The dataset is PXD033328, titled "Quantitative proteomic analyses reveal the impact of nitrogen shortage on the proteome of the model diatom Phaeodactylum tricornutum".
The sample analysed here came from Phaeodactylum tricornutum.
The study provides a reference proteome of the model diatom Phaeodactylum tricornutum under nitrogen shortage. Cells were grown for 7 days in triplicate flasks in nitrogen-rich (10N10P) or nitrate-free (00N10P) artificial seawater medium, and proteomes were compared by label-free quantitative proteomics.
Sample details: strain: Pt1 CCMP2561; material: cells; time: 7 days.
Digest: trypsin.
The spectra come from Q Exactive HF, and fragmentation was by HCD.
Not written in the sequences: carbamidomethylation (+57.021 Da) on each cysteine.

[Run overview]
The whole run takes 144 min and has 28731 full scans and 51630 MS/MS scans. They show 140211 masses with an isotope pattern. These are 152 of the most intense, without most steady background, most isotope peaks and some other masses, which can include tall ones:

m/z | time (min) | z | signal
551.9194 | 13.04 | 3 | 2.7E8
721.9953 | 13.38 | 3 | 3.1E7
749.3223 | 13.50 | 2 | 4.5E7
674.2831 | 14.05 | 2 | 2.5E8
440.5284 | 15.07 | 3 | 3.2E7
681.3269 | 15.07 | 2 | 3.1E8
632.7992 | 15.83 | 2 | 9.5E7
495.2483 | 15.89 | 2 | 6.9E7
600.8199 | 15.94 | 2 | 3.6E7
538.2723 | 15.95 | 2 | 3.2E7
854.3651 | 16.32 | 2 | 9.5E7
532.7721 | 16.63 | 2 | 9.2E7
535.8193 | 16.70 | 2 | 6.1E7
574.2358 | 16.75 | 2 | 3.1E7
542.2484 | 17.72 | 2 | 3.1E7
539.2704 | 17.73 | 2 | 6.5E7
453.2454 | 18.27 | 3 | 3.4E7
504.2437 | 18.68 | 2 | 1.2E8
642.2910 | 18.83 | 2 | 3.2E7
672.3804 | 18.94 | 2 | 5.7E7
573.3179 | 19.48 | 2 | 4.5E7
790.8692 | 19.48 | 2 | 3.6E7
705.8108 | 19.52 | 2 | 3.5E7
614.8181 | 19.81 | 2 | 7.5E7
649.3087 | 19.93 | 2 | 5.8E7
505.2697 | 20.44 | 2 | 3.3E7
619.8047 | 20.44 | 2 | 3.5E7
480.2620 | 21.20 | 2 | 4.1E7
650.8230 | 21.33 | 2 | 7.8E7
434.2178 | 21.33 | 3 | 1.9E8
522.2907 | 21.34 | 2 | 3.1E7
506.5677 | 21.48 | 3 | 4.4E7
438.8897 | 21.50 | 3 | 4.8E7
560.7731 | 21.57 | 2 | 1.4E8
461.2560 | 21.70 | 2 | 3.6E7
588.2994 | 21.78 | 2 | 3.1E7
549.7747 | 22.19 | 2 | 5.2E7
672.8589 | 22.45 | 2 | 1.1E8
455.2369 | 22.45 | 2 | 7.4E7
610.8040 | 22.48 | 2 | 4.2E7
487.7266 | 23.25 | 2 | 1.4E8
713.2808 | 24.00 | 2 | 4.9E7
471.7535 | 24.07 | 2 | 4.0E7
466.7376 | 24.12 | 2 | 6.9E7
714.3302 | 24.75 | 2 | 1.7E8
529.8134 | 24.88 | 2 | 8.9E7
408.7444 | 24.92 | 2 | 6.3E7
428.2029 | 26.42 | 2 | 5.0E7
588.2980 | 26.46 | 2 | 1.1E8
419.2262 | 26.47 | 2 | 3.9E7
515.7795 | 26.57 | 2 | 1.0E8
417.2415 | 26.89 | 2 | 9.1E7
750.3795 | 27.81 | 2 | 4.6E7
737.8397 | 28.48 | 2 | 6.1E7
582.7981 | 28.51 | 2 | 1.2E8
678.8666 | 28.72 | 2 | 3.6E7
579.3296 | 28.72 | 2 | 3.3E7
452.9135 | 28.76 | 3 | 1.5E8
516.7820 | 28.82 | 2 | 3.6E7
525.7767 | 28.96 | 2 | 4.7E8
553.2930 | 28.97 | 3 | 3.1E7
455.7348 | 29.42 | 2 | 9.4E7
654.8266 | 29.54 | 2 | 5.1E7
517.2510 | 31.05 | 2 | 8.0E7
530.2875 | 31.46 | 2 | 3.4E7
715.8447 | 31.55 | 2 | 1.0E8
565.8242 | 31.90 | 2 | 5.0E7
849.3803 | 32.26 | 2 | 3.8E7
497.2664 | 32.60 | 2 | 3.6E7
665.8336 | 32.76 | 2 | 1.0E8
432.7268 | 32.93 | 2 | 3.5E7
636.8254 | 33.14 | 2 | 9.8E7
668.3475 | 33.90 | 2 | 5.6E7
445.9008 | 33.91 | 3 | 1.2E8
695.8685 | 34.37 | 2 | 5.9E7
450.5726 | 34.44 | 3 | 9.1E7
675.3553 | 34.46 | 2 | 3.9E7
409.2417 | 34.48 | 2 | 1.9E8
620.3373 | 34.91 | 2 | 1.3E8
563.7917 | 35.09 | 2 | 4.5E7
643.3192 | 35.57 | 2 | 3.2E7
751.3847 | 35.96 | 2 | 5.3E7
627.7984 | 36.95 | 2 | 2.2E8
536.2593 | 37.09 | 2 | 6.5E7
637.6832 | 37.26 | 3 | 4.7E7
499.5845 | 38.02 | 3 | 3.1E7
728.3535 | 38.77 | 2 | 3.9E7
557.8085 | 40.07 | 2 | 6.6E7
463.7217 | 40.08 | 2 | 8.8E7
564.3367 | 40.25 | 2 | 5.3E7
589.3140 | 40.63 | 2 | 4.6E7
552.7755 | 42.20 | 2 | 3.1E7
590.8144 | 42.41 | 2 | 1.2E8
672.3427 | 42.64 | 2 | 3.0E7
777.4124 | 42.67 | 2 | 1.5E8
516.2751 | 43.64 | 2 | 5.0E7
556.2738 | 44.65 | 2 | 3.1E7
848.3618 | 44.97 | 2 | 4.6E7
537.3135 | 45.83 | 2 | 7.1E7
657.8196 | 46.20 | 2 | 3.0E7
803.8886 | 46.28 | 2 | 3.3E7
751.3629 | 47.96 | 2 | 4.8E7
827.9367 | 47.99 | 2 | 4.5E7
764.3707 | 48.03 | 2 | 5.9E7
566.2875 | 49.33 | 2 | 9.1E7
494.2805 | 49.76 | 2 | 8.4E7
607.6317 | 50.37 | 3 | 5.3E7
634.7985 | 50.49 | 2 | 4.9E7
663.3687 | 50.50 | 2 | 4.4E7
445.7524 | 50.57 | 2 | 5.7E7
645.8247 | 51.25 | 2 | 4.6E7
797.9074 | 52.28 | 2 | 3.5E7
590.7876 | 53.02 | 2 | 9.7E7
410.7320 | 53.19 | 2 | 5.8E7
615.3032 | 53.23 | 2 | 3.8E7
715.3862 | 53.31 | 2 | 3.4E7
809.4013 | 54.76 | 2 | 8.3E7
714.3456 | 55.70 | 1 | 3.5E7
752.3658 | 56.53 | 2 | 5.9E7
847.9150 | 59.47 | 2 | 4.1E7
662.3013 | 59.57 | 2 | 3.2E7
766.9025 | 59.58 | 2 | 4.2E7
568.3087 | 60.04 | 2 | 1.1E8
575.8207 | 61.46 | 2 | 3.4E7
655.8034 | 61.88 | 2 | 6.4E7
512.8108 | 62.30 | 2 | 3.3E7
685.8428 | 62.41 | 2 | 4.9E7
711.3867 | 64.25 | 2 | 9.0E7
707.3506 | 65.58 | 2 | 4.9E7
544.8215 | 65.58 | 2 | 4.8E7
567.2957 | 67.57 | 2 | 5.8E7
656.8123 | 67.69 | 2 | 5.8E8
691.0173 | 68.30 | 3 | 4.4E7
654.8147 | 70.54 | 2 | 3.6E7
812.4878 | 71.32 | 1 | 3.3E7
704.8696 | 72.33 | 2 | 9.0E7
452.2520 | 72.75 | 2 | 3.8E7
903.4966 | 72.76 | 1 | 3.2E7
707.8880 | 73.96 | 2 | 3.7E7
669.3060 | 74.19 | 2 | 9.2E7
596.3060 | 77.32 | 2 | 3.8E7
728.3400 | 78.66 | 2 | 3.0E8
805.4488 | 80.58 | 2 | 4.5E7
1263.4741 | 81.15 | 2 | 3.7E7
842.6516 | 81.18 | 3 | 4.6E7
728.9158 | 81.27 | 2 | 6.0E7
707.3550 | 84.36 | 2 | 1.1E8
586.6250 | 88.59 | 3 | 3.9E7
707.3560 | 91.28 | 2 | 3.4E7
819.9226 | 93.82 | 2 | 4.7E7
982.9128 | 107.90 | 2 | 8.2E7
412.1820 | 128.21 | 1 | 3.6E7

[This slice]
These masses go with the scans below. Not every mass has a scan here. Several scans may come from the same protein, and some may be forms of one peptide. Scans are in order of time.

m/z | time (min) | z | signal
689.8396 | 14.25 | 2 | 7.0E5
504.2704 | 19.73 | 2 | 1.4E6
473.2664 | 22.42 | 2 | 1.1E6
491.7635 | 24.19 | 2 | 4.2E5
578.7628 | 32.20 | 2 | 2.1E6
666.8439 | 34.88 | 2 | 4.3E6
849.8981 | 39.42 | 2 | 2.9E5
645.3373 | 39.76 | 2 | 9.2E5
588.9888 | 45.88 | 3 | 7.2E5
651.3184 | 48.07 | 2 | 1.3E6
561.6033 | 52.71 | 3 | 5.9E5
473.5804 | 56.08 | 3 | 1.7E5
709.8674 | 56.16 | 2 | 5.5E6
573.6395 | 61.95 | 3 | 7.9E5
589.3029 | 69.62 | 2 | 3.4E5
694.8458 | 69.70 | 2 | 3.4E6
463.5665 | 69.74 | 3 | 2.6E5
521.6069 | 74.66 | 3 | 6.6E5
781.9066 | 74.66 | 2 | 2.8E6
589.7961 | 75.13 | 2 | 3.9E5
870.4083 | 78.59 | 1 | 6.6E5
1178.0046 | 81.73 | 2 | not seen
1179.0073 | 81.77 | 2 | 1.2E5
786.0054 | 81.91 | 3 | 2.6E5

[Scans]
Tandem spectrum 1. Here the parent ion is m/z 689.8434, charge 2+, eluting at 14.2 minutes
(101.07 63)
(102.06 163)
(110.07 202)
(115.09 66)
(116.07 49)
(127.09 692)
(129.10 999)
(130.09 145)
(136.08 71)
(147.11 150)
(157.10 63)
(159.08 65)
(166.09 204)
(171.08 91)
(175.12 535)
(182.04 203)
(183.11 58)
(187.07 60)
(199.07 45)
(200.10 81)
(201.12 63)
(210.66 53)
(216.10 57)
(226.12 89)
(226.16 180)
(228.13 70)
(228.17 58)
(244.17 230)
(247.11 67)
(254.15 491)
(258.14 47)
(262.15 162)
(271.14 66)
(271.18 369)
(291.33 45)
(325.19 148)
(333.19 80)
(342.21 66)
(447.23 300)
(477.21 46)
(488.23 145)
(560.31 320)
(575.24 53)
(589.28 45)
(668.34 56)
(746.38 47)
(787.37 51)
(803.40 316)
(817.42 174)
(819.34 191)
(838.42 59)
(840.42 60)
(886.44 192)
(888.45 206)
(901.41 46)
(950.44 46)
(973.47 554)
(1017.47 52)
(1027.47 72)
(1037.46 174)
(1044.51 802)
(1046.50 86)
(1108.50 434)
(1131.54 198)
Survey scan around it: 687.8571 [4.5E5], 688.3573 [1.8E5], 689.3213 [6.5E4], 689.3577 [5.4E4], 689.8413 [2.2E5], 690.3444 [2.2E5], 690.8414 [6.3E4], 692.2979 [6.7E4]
Fragment matches: 175.12 is y1 +R | 262.15 is y2 +S | 333.19 is y3 +A | 447.23 is y4 +N | 560.31 is y5 +I | 803.40 is y7 +NE | 950.44 is y8 +M(ox) | 1108.50 is y10 +AS | 271.18 is b2 +VK(carb) | 342.21 is b3 +A | 1046.50 is b9 | 886.44 is y8-CH4SO | 973.47 is y9-CH4SO | 1044.51 is y10-CH4SO | 254.15 is b2-NH3 | 325.19 is b3-NH3 | 477.21 is internal K(carb)ASM(ox) | 102.06 is E immonium
Proposed sequence: VK(carb)ASM(ox)NEINASR
Certainty: possible
Not ruled out: (carb)-VKASM(ox)NEINASR [unlikely]
These differ only in where the modification sits.
Source protein: Band 7 domain-containing protein (PTTT1_LOCUS55582, A0A8J9XDT1)

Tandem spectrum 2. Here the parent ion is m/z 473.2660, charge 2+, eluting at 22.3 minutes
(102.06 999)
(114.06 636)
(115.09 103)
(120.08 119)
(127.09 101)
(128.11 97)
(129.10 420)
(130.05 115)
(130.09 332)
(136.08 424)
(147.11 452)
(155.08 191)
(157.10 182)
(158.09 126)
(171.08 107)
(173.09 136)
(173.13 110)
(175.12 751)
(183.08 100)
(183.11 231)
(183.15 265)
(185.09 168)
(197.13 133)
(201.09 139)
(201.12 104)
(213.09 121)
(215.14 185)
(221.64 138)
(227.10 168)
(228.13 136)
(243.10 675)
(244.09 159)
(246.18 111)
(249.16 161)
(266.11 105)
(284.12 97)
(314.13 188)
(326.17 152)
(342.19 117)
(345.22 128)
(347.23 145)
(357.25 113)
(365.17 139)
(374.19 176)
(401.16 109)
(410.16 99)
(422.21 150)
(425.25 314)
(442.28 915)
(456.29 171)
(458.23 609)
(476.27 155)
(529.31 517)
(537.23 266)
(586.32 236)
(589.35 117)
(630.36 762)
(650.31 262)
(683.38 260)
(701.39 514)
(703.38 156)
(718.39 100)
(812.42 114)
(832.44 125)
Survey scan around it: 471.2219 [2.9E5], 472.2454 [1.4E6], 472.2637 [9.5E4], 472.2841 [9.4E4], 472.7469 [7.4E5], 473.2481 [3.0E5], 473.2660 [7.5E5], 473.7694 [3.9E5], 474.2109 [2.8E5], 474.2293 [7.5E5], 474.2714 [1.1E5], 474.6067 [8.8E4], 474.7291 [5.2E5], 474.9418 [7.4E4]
Fragment matches: 147.11 is y1 +K | 246.18 is y2 +V | 347.23 is y3 +T | 476.27 is y4 +E | 589.35 is y5 +L | 718.39 is y6 +E | 832.44 is y7 +N | 228.13 is b2 +LN | 129.10 is y1-H2O | 130.09 is y1-NH3 | 102.06 is E immonium
Proposed sequence: LNELETVK
Certainty: probable
Source protein: thioredoxin-dependent peroxiredoxin (PTTT1_LOCUS13600, A0A8J9SIE3)

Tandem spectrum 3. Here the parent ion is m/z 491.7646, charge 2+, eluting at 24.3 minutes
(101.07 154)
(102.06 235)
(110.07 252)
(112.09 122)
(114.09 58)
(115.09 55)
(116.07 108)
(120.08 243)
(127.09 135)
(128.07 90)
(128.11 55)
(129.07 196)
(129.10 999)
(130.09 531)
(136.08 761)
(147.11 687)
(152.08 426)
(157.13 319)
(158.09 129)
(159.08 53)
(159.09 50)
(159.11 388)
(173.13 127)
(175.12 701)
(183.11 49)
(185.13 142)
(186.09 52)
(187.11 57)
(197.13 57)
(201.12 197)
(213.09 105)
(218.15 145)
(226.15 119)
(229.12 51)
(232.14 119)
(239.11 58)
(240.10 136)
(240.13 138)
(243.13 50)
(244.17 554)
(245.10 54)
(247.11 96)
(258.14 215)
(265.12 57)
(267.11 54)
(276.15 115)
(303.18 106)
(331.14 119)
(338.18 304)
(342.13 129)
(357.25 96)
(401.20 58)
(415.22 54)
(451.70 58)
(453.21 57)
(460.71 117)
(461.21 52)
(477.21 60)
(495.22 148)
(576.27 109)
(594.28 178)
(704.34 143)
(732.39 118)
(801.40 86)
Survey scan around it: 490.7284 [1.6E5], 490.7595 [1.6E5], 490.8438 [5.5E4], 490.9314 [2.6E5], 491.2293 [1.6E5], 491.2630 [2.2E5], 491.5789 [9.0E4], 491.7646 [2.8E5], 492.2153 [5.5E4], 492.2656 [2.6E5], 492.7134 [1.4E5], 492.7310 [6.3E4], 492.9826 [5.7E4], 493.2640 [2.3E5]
Fragment matches: 147.11 is y1 +K | 276.15 is y2 +E | 267.11 is b2 +(ac)-HS | 495.22 is b4 +VE | 594.28 is b5 +V | 129.10 is y1-H2O | 130.09 is y1-NH3 | 258.14 is y2-H2O | 477.21 is b4-H2O | 576.27 is b5-H2O | 152.08 is a1 | 239.11 is a2 | 338.18 is a3 | 415.22 is internal SVEV | 102.06 is E immonium | 110.07 is H immonium
Proposed sequence: (ac)-HSVEVLEK
Certainty: probable
Source protein: thioredoxin-dependent peroxiredoxin (PTTT1_LOCUS13600, A0A8J9SIE3)

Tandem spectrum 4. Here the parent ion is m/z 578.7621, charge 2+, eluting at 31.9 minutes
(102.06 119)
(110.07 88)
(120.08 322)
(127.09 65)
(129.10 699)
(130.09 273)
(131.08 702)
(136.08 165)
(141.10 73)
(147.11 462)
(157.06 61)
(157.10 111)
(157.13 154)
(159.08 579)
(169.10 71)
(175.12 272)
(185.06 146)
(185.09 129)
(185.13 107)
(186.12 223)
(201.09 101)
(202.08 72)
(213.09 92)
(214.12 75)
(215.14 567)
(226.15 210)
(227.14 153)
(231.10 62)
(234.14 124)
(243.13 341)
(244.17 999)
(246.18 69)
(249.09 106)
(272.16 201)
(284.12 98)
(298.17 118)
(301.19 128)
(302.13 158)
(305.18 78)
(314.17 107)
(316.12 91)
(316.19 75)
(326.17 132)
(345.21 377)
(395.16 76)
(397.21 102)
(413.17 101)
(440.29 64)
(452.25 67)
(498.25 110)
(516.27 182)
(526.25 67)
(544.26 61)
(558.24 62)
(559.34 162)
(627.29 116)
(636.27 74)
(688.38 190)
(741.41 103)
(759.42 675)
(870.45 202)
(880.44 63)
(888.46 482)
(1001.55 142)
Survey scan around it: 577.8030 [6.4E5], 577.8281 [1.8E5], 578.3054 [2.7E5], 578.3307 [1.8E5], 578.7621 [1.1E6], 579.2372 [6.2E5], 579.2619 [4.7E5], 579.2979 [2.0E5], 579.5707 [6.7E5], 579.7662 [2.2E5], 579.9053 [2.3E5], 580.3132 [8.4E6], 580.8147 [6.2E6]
Fragment matches: 147.11 is y1 +K | 234.14 is y2 +S | 305.18 is y3 +A | 452.25 is y4 +F | 880.44 is y8 | 129.10 is y1-H2O | 130.09 is y1-NH3 | 213.09 is b2-CH4SO | 326.17 is b3-CH4SO | 249.09 is a2 | 102.06 is E immonium | 120.08 is F immonium
Proposed sequence: M(ox)ELDEAFASK
Certainty: probable
Source protein: Band 7 domain-containing protein (PTTT1_LOCUS55582, A0A8J9XDT1)

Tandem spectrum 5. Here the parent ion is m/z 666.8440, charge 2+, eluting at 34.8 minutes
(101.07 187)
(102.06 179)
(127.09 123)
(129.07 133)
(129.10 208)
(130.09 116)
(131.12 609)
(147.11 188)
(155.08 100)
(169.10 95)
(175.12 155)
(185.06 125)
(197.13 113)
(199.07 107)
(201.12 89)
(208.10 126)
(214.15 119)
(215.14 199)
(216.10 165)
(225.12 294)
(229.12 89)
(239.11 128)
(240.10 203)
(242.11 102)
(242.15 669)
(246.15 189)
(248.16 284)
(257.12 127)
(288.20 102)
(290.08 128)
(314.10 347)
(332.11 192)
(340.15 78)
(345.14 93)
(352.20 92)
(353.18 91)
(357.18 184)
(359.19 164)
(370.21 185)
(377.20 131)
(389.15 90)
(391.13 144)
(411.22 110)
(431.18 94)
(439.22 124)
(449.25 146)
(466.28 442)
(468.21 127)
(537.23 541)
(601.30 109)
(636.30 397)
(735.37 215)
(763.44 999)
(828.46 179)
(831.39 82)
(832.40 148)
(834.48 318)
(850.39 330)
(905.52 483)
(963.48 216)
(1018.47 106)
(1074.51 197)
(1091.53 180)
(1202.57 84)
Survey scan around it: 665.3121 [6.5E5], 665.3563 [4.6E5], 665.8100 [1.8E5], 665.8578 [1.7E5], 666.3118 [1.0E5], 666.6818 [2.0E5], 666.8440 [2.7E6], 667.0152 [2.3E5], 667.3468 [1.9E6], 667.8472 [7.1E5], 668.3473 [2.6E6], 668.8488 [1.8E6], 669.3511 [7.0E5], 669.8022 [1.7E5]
Fragment matches: 147.11 is y1 +K | 248.16 is y2 +T | 377.20 is y3 +E | 537.23 is y4 +C | 636.30 is y5 +V | 735.37 is y6 +V | 850.39 is y7 +D | 963.48 is y8 +L | 1091.53 is y9 +Q | 242.15 is b2 +IQ | 370.21 is b3 +Q | 129.10 is y1-H2O | 130.09 is y1-NH3 | 359.19 is y3-H2O | 1074.51 is y9-NH3 | 1202.57 is y10-NH3 | 601.30 is y10-H2O 2+ | 225.12 is b2-NH3 | 352.20 is b3-H2O | 353.18 is b3-NH3 | 214.15 is a2 | 357.18 is internal QLD | 389.15 is internal VCE | 391.13 is internal CET | 101.07 is Q immonium | 102.06 is E immonium
Proposed sequence: IQQLDVVCETK
Certainty: confident
Source protein: Band 7 domain-containing protein (PTTT1_LOCUS55582, A0A8J9XDT1)

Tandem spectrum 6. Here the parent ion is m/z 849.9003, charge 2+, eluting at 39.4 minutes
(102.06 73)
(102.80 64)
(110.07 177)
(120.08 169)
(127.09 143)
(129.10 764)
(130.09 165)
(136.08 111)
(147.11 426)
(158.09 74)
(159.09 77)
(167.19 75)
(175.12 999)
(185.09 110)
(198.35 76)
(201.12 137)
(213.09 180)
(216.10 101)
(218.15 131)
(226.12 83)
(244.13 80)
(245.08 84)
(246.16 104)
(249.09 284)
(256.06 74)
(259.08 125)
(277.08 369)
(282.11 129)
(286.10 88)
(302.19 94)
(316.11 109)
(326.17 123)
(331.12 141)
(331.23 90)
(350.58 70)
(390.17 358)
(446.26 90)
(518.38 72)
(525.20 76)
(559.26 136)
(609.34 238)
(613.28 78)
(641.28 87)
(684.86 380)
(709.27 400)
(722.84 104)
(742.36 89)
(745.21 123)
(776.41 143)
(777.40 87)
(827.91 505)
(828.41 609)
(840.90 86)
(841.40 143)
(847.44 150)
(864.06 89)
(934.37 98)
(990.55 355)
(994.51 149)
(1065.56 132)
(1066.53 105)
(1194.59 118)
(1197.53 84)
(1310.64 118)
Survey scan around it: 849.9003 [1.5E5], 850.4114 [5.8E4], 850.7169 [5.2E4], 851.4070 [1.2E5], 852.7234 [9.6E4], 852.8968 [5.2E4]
Against scan 4, the neutral mass is about 542.28 Da heavier. Shared peaks include scan 4's y1. Moved by the same mass: that scan's y2 to 776.41 (y7 here), y3 to 847.44 (y8 here), y4 to 994.51 (y9 here).
Fragment matches: 147.11 is y1 +K | 218.15 is y2 +A | 331.23 is y3 +I | 446.26 is y4 +D | 776.41 is y7 +SKD | 847.44 is y8 +A | 994.51 is y9 +F | 1065.56 is y10 +A | 1194.59 is y11 +E | 277.08 is b2 +M(ox)E | 390.17 is b3 +L | 129.10 is y1-H2O | 130.09 is y1-NH3 | 201.12 is y2-NH3 | 213.09 is b2-CH4SO | 259.08 is b2-H2O | 326.17 is b3-CH4SO | 249.09 is a2 | 316.11 is internal DEA | 102.06 is E immonium | 120.08 is F immonium
Proposed sequence: M(ox)ELDEAFASKDDIAK
Certainty: confident
Source protein: Band 7 domain-containing protein (PTTT1_LOCUS55582, A0A8J9XDT1)

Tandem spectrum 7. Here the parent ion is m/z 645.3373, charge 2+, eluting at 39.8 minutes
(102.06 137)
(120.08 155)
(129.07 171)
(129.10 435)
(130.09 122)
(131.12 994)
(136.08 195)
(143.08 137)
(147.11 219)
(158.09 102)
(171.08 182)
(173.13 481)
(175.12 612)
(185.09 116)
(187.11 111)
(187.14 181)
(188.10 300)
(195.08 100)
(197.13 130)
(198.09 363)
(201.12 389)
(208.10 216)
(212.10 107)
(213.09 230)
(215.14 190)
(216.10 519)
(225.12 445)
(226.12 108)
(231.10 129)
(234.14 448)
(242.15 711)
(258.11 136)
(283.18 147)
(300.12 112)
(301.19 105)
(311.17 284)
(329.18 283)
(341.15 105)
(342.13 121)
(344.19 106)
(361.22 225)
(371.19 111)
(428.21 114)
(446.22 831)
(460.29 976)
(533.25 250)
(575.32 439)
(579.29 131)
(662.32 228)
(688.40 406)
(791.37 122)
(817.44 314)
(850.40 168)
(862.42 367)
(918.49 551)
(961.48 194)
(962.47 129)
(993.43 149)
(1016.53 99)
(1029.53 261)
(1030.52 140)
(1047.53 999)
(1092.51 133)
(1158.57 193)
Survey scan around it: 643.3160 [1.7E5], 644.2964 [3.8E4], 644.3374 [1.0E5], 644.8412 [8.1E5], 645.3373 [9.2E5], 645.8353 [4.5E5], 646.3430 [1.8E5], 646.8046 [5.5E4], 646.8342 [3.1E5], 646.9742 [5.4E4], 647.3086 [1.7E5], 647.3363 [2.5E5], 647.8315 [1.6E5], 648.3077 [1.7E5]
Fragment matches: 147.11 is y1 +K | 234.14 is y2 +S | 446.22 is y4 +PD | 533.25 is y5 +S | 862.42 is y8 +TDL | 961.48 is y9 +V | 216.10 is b2 +NT | 329.18 is b3 +L | 129.10 is y1-H2O | 130.09 is y1-NH3 | 428.21 is y4-H2O | 198.09 is b2-H2O | 311.17 is b3-H2O | 188.10 is a2 | 301.19 is a3 | 300.12 is internal SPD
Proposed sequence: NTLVTDLSPDSK
Certainty: probable
Source protein: Band 7 domain-containing protein (PTTT1_LOCUS55582, A0A8J9XDT1)
Probably co-isolated: LQETEIDVSVR/2 at m/z 644.84, with 175.12 is y1 | 242.15 is b2 | 361.22 is y3 | 371.19 is b3 | 460.29 is y4 | 575.32 is y5 | 688.40 is y6 | 817.44 is y7 | 918.49 is y8 | 1047.53 is y9

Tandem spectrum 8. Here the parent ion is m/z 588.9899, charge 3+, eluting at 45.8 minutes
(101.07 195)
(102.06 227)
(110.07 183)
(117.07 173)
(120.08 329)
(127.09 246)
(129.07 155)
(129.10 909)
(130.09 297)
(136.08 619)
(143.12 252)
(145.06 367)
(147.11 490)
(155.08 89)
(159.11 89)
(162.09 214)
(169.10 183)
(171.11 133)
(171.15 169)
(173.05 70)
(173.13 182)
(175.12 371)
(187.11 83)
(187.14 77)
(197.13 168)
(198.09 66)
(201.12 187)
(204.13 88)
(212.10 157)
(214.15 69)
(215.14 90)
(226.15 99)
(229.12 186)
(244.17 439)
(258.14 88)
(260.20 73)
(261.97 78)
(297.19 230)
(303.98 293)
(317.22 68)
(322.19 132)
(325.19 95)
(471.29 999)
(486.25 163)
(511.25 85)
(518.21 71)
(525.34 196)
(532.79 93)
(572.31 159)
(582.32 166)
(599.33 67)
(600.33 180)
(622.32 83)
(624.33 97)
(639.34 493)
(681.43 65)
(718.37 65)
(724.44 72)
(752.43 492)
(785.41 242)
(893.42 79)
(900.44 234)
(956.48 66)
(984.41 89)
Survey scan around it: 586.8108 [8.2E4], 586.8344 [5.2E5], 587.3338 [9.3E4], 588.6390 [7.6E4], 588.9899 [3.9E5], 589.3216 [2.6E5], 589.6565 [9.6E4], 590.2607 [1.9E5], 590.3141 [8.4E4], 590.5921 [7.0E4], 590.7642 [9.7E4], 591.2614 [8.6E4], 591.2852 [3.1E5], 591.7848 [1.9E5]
Fragment matches: 147.11 is y1 +K | 260.20 is y2 +I | 317.22 is y3 +G | 159.11 is y3 2+ | 471.29 is y5 +PG | 600.33 is y6 +E | 785.41 is y8 +GQ | 900.44 is y9 +D | 226.15 is b2 +KP | 582.32 is b5 +LDQ | 639.34 is b6 +G | 752.43 is b7 +I | 129.10 is y1-H2O | 130.09 is y1-NH3 | 622.32 is b6-NH3 | 724.44 is a7 | 212.10 is internal PGG | 325.19 is internal PGGI | 511.25 is internal PLDQG | 624.33 is internal PLDQGI | 101.07 is Q immonium | 102.06 is E immonium
Proposed sequence: KPLDQGILDGQEPGGIK
Certainty: confident
Source protein: Thioredoxin domain-containing protein (PTTT1_LOCUS10947, A0A8J9SYI2)

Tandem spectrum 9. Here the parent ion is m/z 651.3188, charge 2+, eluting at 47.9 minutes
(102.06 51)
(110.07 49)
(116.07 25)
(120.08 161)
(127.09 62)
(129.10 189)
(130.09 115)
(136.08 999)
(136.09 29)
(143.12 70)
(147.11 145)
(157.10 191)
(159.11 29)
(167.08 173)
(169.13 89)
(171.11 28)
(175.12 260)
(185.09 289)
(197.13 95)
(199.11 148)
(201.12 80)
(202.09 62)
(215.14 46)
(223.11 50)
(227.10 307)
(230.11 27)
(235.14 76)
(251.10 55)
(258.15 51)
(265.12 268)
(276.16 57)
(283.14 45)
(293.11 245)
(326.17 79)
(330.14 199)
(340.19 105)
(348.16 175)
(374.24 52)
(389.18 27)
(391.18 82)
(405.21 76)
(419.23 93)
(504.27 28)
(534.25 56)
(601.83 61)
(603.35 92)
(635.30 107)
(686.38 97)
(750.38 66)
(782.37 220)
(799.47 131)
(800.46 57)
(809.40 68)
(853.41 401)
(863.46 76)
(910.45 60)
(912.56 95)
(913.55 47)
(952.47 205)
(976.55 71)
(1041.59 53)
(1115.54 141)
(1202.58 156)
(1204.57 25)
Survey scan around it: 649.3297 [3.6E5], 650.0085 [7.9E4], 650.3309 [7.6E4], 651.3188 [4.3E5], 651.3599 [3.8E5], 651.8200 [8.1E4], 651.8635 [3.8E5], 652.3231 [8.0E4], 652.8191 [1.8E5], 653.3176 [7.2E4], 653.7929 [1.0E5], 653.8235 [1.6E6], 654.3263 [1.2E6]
Fragment matches: 147.11 is y1 +K | 276.16 is y2 +E | 391.18 is y3 +D | 504.27 is y4 +I | 326.17 is y5 2+ +F | 809.40 is y7 +GT | 405.21 is y7 2+ | 910.45 is y8 +T | 293.11 is b2 +YE | 129.10 is y1-H2O | 130.09 is y1-NH3 | 258.15 is y2-H2O | 265.12 is a2 | 419.23 is internal GTFI | 102.06 is E immonium | 120.08 is F immonium | 136.08 is Y immonium
Proposed sequence: YEVTGTFIDEK
Certainty: confident
Source protein: Thioredoxin domain-containing protein (PTTT1_LOCUS10947, A0A8J9SYI2)

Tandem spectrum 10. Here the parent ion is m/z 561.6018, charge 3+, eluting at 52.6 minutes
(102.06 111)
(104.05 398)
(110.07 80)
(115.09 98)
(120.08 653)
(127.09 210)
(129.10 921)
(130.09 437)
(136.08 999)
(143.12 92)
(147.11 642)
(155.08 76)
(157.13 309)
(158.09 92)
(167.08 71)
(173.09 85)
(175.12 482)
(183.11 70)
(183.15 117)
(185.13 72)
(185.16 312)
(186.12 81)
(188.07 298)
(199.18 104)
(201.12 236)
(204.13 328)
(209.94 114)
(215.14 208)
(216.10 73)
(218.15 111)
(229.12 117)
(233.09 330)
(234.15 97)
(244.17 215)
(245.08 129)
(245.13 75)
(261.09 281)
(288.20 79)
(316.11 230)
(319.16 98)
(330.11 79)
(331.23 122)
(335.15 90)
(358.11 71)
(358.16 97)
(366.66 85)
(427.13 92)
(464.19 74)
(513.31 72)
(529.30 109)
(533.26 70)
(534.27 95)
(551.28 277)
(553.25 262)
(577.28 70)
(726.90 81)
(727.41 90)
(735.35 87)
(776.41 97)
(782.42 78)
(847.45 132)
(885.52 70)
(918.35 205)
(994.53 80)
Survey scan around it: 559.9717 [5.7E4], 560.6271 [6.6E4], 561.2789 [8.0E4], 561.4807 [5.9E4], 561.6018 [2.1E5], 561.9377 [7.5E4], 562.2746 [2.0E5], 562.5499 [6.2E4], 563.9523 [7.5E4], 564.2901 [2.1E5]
Relative to scan 6, the neutral mass is about 16.00 Da lighter. Recurring here: scan 6's y1, y2, y3, y7, y8 and y9. Shifted by that mass: that scan's b2 to 261.09.
Fragment matches: 147.11 is y1 +K | 218.15 is y2 +A | 331.23 is y3 +I | 776.41 is y7 | 847.45 is y8 +A | 994.53 is y9 +F | 261.09 is b2 +ME | 129.10 is y1-H2O | 130.09 is y1-NH3 | 201.12 is y2-NH3 | 553.25 is b10-NH3 2+ | 233.09 is a2 | 316.11 is internal DEA | 358.16 is internal ELD | 102.06 is E immonium | 104.05 is M immonium | 120.08 is F immonium
Proposed sequence: MELDEAFASKDDIAK
Certainty: confident
Source protein: Band 7 domain-containing protein (PTTT1_LOCUS55582, A0A8J9XDT1)

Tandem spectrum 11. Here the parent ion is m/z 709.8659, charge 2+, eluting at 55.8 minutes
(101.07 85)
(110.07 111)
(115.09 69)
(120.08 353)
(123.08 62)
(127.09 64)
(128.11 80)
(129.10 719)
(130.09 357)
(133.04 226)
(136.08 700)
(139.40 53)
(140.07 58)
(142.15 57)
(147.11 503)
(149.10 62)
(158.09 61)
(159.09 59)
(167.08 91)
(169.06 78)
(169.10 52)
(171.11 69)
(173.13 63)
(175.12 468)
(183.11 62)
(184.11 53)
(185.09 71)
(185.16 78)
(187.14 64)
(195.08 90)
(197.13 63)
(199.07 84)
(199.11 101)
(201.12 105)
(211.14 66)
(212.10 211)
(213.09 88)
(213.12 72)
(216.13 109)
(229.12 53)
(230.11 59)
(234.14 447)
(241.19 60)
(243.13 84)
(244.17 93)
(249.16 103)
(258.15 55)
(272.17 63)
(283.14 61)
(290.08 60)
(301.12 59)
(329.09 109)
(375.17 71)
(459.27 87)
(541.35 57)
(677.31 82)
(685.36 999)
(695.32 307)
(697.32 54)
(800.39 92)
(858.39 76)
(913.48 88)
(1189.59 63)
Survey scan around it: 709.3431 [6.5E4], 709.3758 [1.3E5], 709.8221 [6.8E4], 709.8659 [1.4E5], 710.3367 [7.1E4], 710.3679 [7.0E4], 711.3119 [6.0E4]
Fragment matches: 175.12 is y1 +R | 459.27 is y4 +GNL | 685.36 is y6 +PE | 800.39 is y7 +D | 913.48 is y8 +I | 230.11 is b2 +QT | 158.09 is y1-NH3 | 212.10 is b2-H2O | 213.09 is b2-NH3 | 375.17 is b3-H2O | 101.07 is a1 | 301.12 is internal EGN | 136.08 is Y immonium
Proposed sequence: QTYIIDPEGNLR
Certainty: confident
Source protein: thioredoxin-dependent peroxiredoxin (PTTT1_LOCUS13600, A0A8J9SIE3)

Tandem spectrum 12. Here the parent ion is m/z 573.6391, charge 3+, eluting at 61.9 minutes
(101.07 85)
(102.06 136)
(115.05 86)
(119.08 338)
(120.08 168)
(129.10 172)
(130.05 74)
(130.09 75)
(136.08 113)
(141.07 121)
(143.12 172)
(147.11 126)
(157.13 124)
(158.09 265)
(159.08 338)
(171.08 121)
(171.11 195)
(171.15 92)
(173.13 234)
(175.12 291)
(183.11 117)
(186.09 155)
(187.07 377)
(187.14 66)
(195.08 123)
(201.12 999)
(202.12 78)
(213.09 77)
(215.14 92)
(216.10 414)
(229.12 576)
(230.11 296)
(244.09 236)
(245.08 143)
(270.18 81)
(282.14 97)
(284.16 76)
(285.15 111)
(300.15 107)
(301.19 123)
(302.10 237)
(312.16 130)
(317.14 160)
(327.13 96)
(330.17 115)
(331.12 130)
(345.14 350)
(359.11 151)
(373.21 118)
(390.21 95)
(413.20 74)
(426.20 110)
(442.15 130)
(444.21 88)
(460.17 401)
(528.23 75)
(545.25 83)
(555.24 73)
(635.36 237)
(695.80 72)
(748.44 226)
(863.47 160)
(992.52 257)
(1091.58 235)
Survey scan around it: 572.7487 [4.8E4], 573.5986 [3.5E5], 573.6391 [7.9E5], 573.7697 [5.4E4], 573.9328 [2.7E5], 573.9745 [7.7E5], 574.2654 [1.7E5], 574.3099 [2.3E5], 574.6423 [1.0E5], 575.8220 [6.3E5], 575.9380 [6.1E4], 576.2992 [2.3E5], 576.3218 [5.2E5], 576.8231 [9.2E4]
Fragment matches: 175.12 is y1 +R | 635.36 is y5 | 748.44 is y6 +L | 863.47 is y7 +D | 992.52 is y8 +E | 1091.58 is y9 +V | 230.11 is b2 +TQ | 158.09 is y1-NH3 | 213.09 is b2-NH3 | 101.07 is Q immonium | 102.06 is E immonium | 120.08 is F immonium
Proposed sequence: TQEVAVVEDLGQFKR
Certainty: confident
Source protein: Band 7 domain-containing protein (PTTT1_LOCUS55582, A0A8J9XDT1)

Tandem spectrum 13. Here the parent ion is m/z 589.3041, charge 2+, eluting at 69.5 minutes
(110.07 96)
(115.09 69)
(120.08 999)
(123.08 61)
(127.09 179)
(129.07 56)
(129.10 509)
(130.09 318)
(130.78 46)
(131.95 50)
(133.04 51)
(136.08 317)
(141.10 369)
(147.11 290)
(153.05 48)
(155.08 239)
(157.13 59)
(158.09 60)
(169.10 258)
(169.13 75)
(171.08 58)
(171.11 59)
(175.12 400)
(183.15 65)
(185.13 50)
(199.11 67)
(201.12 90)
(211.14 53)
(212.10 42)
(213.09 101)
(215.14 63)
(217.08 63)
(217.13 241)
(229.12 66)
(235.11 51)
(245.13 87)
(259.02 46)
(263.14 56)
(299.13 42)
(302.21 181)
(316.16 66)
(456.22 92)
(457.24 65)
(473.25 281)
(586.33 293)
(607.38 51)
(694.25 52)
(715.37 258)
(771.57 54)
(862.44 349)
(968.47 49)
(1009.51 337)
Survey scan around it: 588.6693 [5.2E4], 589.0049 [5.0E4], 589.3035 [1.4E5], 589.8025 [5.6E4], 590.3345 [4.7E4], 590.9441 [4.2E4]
Fragment matches: 175.12 is y1 +R | 473.25 is y4 +PNS | 586.33 is y5 +L | 715.37 is y6 +E | 862.44 is y7 +F | 1009.51 is y8 +F | 169.10 is b2 +AP | 316.16 is b3 +F | 158.09 is y1-NH3 | 245.13 is y2-NH3 | 456.22 is y4-NH3 | 141.10 is a2 | 183.15 is internal LP-CO | 211.14 is internal LP | 212.10 is internal PN | 299.13 is internal PNS | 120.08 is F immonium
Proposed sequence: APFFELPNSR
Certainty: confident
Source protein: thioredoxin-dependent peroxiredoxin (PTTT1_LOCUS13600, A0A8J9SIE3)

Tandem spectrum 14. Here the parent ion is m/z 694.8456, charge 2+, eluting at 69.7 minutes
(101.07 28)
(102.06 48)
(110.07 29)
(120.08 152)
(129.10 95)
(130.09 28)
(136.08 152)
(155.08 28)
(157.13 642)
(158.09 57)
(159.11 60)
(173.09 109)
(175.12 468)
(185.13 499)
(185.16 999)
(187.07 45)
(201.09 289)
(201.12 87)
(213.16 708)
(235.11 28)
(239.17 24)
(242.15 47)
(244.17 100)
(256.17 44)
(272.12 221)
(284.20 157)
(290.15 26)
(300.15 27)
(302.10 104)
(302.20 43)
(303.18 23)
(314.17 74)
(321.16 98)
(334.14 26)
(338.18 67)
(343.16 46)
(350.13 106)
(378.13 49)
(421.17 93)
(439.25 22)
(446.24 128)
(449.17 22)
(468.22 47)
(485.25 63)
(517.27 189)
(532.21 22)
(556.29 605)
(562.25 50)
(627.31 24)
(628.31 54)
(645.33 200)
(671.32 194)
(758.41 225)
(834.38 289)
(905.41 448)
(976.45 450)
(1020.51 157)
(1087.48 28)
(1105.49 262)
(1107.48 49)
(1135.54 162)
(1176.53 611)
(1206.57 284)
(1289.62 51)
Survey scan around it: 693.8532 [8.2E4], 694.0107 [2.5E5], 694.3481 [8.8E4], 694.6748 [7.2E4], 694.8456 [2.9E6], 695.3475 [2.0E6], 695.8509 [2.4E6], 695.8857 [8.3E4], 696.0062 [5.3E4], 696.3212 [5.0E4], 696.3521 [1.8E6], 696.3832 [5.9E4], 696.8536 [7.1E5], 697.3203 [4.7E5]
Fragment matches: 175.12 is y1 +R | 338.18 is y2 +Y | 485.25 is y3 +F | 556.29 is y4 +A | 671.32 is y5 +D | 834.38 is y6 +Y | 905.41 is y7 +A | 976.45 is y8 +A | 1105.49 is y9 +E | 1176.53 is y10 +A | 1289.62 is y11 +L | 213.16 is b2 +VL | 284.20 is b3 +A | 158.09 is y1-NH3 | 321.16 is y2-NH3 | 1087.48 is y9-H2O | 185.16 is a2 | 157.13 is internal LA-CO | 173.09 is internal AE-CO | 185.13 is internal LA | 187.07 is internal DA | 201.09 is internal AE | 235.11 is internal AY | 272.12 is internal AEA | 314.17 is internal LAE | 334.14 is internal DAF | 343.16 is internal AEAA | 350.13 is internal AYD | 421.17 is internal AAYD | 102.06 is E immonium | 120.08 is F immonium | 136.08 is Y immonium
Proposed sequence: VLAEAAYDAFYR
Certainty: confident
Source protein: Band 7 domain-containing protein (PTTT1_LOCUS55582, A0A8J9XDT1)

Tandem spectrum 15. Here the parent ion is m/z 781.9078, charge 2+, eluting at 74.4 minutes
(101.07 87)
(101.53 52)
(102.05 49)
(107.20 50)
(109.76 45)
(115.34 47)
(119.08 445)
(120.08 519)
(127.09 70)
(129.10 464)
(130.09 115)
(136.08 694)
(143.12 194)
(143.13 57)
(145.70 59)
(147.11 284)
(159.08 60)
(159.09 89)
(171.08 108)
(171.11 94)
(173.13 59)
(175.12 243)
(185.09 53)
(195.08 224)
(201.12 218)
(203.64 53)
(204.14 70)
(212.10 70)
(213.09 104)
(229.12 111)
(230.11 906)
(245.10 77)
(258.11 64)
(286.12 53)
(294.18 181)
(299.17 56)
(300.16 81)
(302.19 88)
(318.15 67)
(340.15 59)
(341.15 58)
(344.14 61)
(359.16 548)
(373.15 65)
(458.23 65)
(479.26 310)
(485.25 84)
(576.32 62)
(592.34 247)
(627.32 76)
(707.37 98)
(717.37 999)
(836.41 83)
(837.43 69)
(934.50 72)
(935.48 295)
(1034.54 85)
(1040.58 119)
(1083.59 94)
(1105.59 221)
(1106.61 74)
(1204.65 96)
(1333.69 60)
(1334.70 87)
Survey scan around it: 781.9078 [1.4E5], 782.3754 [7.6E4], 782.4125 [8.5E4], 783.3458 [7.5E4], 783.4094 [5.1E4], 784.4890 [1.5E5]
Against scan 12, this peptide measures about 156.09 Da lighter. The peaks in common include that scan's b2. Shifted by that mass: that scan's y5 to 479.26 (y4 here), y6 to 592.34 (y5 here), y7 to 707.37 (y6 here), y8 to 836.41 (y7 here), y9 to 935.48 (y8 here).
Fragment matches: 147.11 is y1 +K | 294.18 is y2 +F | 479.26 is y4 +GQ | 592.34 is y5 +L | 707.37 is y6 +D | 836.41 is y7 +E | 935.48 is y8 +V | 1034.54 is y9 +V | 1105.59 is y10 +A | 1204.65 is y11 +V | 1333.69 is y12 +E | 230.11 is b2 +TQ | 359.16 is b3 +E | 458.23 is b4 +V | 129.10 is y1-H2O | 130.09 is y1-NH3 | 212.10 is b2-H2O | 213.09 is b2-NH3 | 341.15 is b3-H2O | 143.12 is internal VA-CO | 171.11 is internal VA | 201.12 is internal EV-CO | 229.12 is internal EV | 258.11 is internal QE | 300.16 is internal EVA | 344.14 is internal VED | 101.07 is Q immonium | 102.05 is E immonium | 120.08 is F immonium | 1334.70 is y12 isotope
Proposed sequence: TQEVAVVEDLGQFK
Certainty: confident
Source protein: Band 7 domain-containing protein (PTTT1_LOCUS55582, A0A8J9XDT1)

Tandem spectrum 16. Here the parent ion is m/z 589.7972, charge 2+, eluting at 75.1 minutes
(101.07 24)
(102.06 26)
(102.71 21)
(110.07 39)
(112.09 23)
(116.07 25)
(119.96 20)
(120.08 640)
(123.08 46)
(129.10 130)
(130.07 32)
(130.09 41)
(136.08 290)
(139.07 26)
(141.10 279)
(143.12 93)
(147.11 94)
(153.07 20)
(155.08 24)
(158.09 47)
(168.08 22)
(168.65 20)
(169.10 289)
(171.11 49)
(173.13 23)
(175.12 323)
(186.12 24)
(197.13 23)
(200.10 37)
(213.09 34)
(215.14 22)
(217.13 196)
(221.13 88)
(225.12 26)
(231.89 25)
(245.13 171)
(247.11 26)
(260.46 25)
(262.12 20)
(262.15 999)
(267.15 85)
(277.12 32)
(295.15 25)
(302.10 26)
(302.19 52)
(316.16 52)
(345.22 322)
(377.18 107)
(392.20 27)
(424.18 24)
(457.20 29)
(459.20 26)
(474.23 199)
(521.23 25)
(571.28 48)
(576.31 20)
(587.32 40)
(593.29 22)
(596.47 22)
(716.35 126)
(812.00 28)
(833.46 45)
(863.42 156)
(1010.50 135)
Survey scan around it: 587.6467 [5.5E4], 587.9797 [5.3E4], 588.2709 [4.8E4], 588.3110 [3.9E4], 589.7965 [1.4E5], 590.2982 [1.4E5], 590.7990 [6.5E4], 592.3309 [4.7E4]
Compared with scan 13, this peptide measures about 0.99 Da heavier. The peaks in common include scan 13's b2, b3 and y1. Moved by the same mass: that scan's y4 to 474.23, y5 to 587.32, y6 to 716.35, y7 to 863.42, y8 to 1010.50.
Fragment matches: 175.12 is y1 +R | 262.15 is y2 +S | 377.18 is y3 +N(deam) | 474.23 is y4 +P | 587.32 is y5 +L | 716.35 is y6 +E | 863.42 is y7 +F | 1010.50 is y8 +F | 169.10 is b2 +AP | 316.16 is b3 +F | 158.09 is y1-NH3 | 245.13 is y2-NH3 | 457.20 is y4-NH3 | 141.10 is a2 | 213.09 is internal PN(deam) | 267.15 is internal FF-CO | 277.12 is internal FE | 295.15 is internal FF | 392.20 is internal PFF | 102.06 is E immonium | 112.09 is R-NH3 immonium | 120.08 is F immonium
Proposed sequence: APFFELPN(deam)SR
Certainty: confident
Source protein: thioredoxin-dependent peroxiredoxin (PTTT1_LOCUS13600, A0A8J9SIE3)

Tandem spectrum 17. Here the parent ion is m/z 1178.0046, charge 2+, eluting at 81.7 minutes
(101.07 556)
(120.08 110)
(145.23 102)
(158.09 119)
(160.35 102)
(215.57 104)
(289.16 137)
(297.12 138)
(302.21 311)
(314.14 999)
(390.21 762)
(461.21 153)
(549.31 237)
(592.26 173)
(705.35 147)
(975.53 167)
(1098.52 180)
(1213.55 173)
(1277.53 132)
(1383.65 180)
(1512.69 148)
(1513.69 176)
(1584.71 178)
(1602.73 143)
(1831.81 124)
Fragment matches: 289.16 is y3 +GGR | 390.21 is y4 +T | 592.26 is y6 +SD | 705.35 is y7 +L | 1277.53 is y11 | 314.14 is b3 +NAQ | 461.21 is b4 +F | 1098.52 is y10-CH4SO | 1213.55 is y11-CH4SO | 1383.65 is y13-CH4SO | 1512.69 is y14-CH4SO | 297.12 is b3-NH3 | 158.09 is a2 | 101.07 is Q immonium | 120.08 is F immonium | 1513.69 is y14-CH4SO isotope
Proposed sequence: NAQFCSAEGLDFYM(ox)LSDTGGR
Certainty: probable
Source protein: thioredoxin-dependent peroxiredoxin (PTTT1_LOCUS13600, A0A8J9SIE3)

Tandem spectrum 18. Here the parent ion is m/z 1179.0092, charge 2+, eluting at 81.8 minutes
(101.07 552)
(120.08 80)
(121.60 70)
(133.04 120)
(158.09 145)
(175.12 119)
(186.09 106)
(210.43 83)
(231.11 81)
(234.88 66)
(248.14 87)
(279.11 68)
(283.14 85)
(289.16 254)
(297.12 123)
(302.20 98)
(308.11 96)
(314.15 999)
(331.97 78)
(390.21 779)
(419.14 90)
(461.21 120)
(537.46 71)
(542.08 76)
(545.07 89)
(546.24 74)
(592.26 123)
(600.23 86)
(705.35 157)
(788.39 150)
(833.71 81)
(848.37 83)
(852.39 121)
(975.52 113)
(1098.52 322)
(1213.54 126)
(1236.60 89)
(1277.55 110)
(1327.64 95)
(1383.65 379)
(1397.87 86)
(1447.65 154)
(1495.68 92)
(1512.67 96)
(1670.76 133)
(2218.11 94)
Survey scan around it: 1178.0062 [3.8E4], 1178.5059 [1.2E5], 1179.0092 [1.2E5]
Fragment matches: 175.12 is y1 +R | 289.16 is y3 +GG | 390.21 is y4 +T | 592.26 is y6 +SD | 705.35 is y7 +L | 852.39 is y8 +M(ox) | 1277.55 is y11 +DFY | 1447.65 is y13 +GL | 186.09 is b2 +NA | 314.15 is b3 +Q | 461.21 is b4 +F | 788.39 is y8-CH4SO | 1098.52 is y10-CH4SO | 1383.65 is y13-CH4SO | 1670.76 is y16-CH4SO | 297.12 is b3-NH3 | 158.09 is a2 | 308.11 is internal FC | 101.07 is Q immonium | 120.08 is F immonium | 133.04 is C(cam) immonium
Proposed sequence: NAQFCSAEGLDFYM(ox)LSDTGGR isolated at M+2
Certainty: confident
Source protein: thioredoxin-dependent peroxiredoxin (PTTT1_LOCUS13600, A0A8J9SIE3)

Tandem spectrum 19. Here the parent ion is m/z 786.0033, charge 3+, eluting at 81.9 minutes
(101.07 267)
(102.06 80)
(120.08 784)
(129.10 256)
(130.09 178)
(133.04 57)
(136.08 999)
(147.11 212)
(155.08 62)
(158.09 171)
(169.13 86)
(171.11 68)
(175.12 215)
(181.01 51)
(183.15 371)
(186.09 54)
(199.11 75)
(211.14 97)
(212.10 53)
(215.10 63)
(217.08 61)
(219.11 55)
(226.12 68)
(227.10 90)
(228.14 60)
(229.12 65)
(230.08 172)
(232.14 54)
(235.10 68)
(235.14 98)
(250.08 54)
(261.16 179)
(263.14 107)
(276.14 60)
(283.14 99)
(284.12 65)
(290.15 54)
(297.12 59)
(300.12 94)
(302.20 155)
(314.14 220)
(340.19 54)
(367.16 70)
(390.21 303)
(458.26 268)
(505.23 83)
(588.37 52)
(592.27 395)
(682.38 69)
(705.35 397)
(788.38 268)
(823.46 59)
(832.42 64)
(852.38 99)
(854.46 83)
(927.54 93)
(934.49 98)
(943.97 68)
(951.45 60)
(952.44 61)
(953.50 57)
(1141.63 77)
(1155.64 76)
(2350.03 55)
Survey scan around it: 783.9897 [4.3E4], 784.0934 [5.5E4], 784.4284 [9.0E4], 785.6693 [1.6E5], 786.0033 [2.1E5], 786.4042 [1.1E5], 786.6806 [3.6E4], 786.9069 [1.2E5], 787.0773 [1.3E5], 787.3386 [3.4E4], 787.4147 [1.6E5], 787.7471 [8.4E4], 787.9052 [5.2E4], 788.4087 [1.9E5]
Fragment matches: 175.12 is y1 +R | 232.14 is y2 +G | 390.21 is y4 +TG | 505.23 is y5 +D | 592.27 is y6 +S | 705.35 is y7 +L | 852.38 is y8 +M(ox) | 186.09 is b2 +NA | 314.14 is b3 +Q | 788.38 is y8-CH4SO | 951.45 is y9-CH4SO | 297.12 is b3-NH3 | 158.09 is a2 | 171.11 is internal GL | 217.08 is internal DT | 229.12 is internal LD | 101.07 is Q immonium | 102.06 is E immonium | 120.08 is F immonium | 133.04 is C(cam) immonium | 136.08 is Y immonium
Proposed sequence: NAQFCSAEGLDFYM(ox)LSDTGGR isolated at M+1
Certainty: probable
Source protein: thioredoxin-dependent peroxiredoxin (PTTT1_LOCUS13600, A0A8J9SIE3)

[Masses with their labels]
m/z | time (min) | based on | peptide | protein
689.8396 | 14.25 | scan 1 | VK(carb)ASM(ox)NEINASR (site uncertain) | Band 7 domain-containing protein (A0A8J9XDT1)
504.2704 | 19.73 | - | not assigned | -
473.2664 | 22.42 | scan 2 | LNELETVK | thioredoxin-dependent peroxiredoxin (A0A8J9SIE3)
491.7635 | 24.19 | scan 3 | (ac)-HSVEVLEK | thioredoxin-dependent peroxiredoxin (A0A8J9SIE3)
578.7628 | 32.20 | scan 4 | M(ox)ELDEAFASK | Band 7 domain-containing protein (A0A8J9XDT1)
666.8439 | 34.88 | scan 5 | IQQLDVVCETK | Band 7 domain-containing protein (A0A8J9XDT1)
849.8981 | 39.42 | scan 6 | M(ox)ELDEAFASKDDIAK | Band 7 domain-containing protein (A0A8J9XDT1)
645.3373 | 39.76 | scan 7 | NTLVTDLSPDSK | Band 7 domain-containing protein (A0A8J9XDT1)
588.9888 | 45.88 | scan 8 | KPLDQGILDGQEPGGIK | Thioredoxin domain-containing protein (A0A8J9SYI2)
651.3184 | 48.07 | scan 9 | YEVTGTFIDEK | Thioredoxin domain-containing protein (A0A8J9SYI2)
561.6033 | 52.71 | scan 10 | MELDEAFASKDDIAK | Band 7 domain-containing protein (A0A8J9XDT1)
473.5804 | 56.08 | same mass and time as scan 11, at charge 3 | QTYIIDPEGNLR | thioredoxin-dependent peroxiredoxin (A0A8J9SIE3)
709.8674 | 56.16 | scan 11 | QTYIIDPEGNLR | thioredoxin-dependent peroxiredoxin (A0A8J9SIE3)
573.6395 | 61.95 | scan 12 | TQEVAVVEDLGQFKR | Band 7 domain-containing protein (A0A8J9XDT1)
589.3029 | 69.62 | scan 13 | APFFELPNSR | thioredoxin-dependent peroxiredoxin (A0A8J9SIE3)
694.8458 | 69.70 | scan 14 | VLAEAAYDAFYR | Band 7 domain-containing protein (A0A8J9XDT1)
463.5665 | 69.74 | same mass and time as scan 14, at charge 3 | VLAEAAYDAFYR | Band 7 domain-containing protein (A0A8J9XDT1)
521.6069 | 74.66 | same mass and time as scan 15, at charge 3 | TQEVAVVEDLGQFK | Band 7 domain-containing protein (A0A8J9XDT1)
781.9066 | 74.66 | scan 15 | TQEVAVVEDLGQFK | Band 7 domain-containing protein (A0A8J9XDT1)
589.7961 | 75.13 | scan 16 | APFFELPN(deam)SR | thioredoxin-dependent peroxiredoxin (A0A8J9SIE3)
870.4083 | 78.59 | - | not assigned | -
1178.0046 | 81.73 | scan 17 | NAQFCSAEGLDFYM(ox)LSDTGGR | thioredoxin-dependent peroxiredoxin (A0A8J9SIE3)
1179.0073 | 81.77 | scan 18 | NAQFCSAEGLDFYM(ox)LSDTGGR isolated at M+2 | thioredoxin-dependent peroxiredoxin (A0A8J9SIE3)
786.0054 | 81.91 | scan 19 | NAQFCSAEGLDFYM(ox)LSDTGGR isolated at M+1 | thioredoxin-dependent peroxiredoxin (A0A8J9SIE3)

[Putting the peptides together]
- Scans 1, 4, 5, 6, 7, 10, 12, 14 and 15: 8 peptides of Band 7 domain-containing protein (PTTT1_LOCUS55582, A0A8J9XDT1). These scans cover residues 20-34, 58-68, 85-96, 119-133 and 152-175 of its 292 residues.
- Scans 2, 3, 11, 13, 16, 17, 18 and 19: 5 peptides of thioredoxin-dependent peroxiredoxin (PTTT1_LOCUS13600, A0A8J9SIE3). These scans cover residues 61-70, 132-152, 173-184 and 197-212 of its 213 residues.
- Scans 8 and 9: 2 peptides of Thioredoxin domain-containing protein (PTTT1_LOCUS10947, A0A8J9SYI2). These scans cover residues 144-154 and 169-185 of its 228 residues.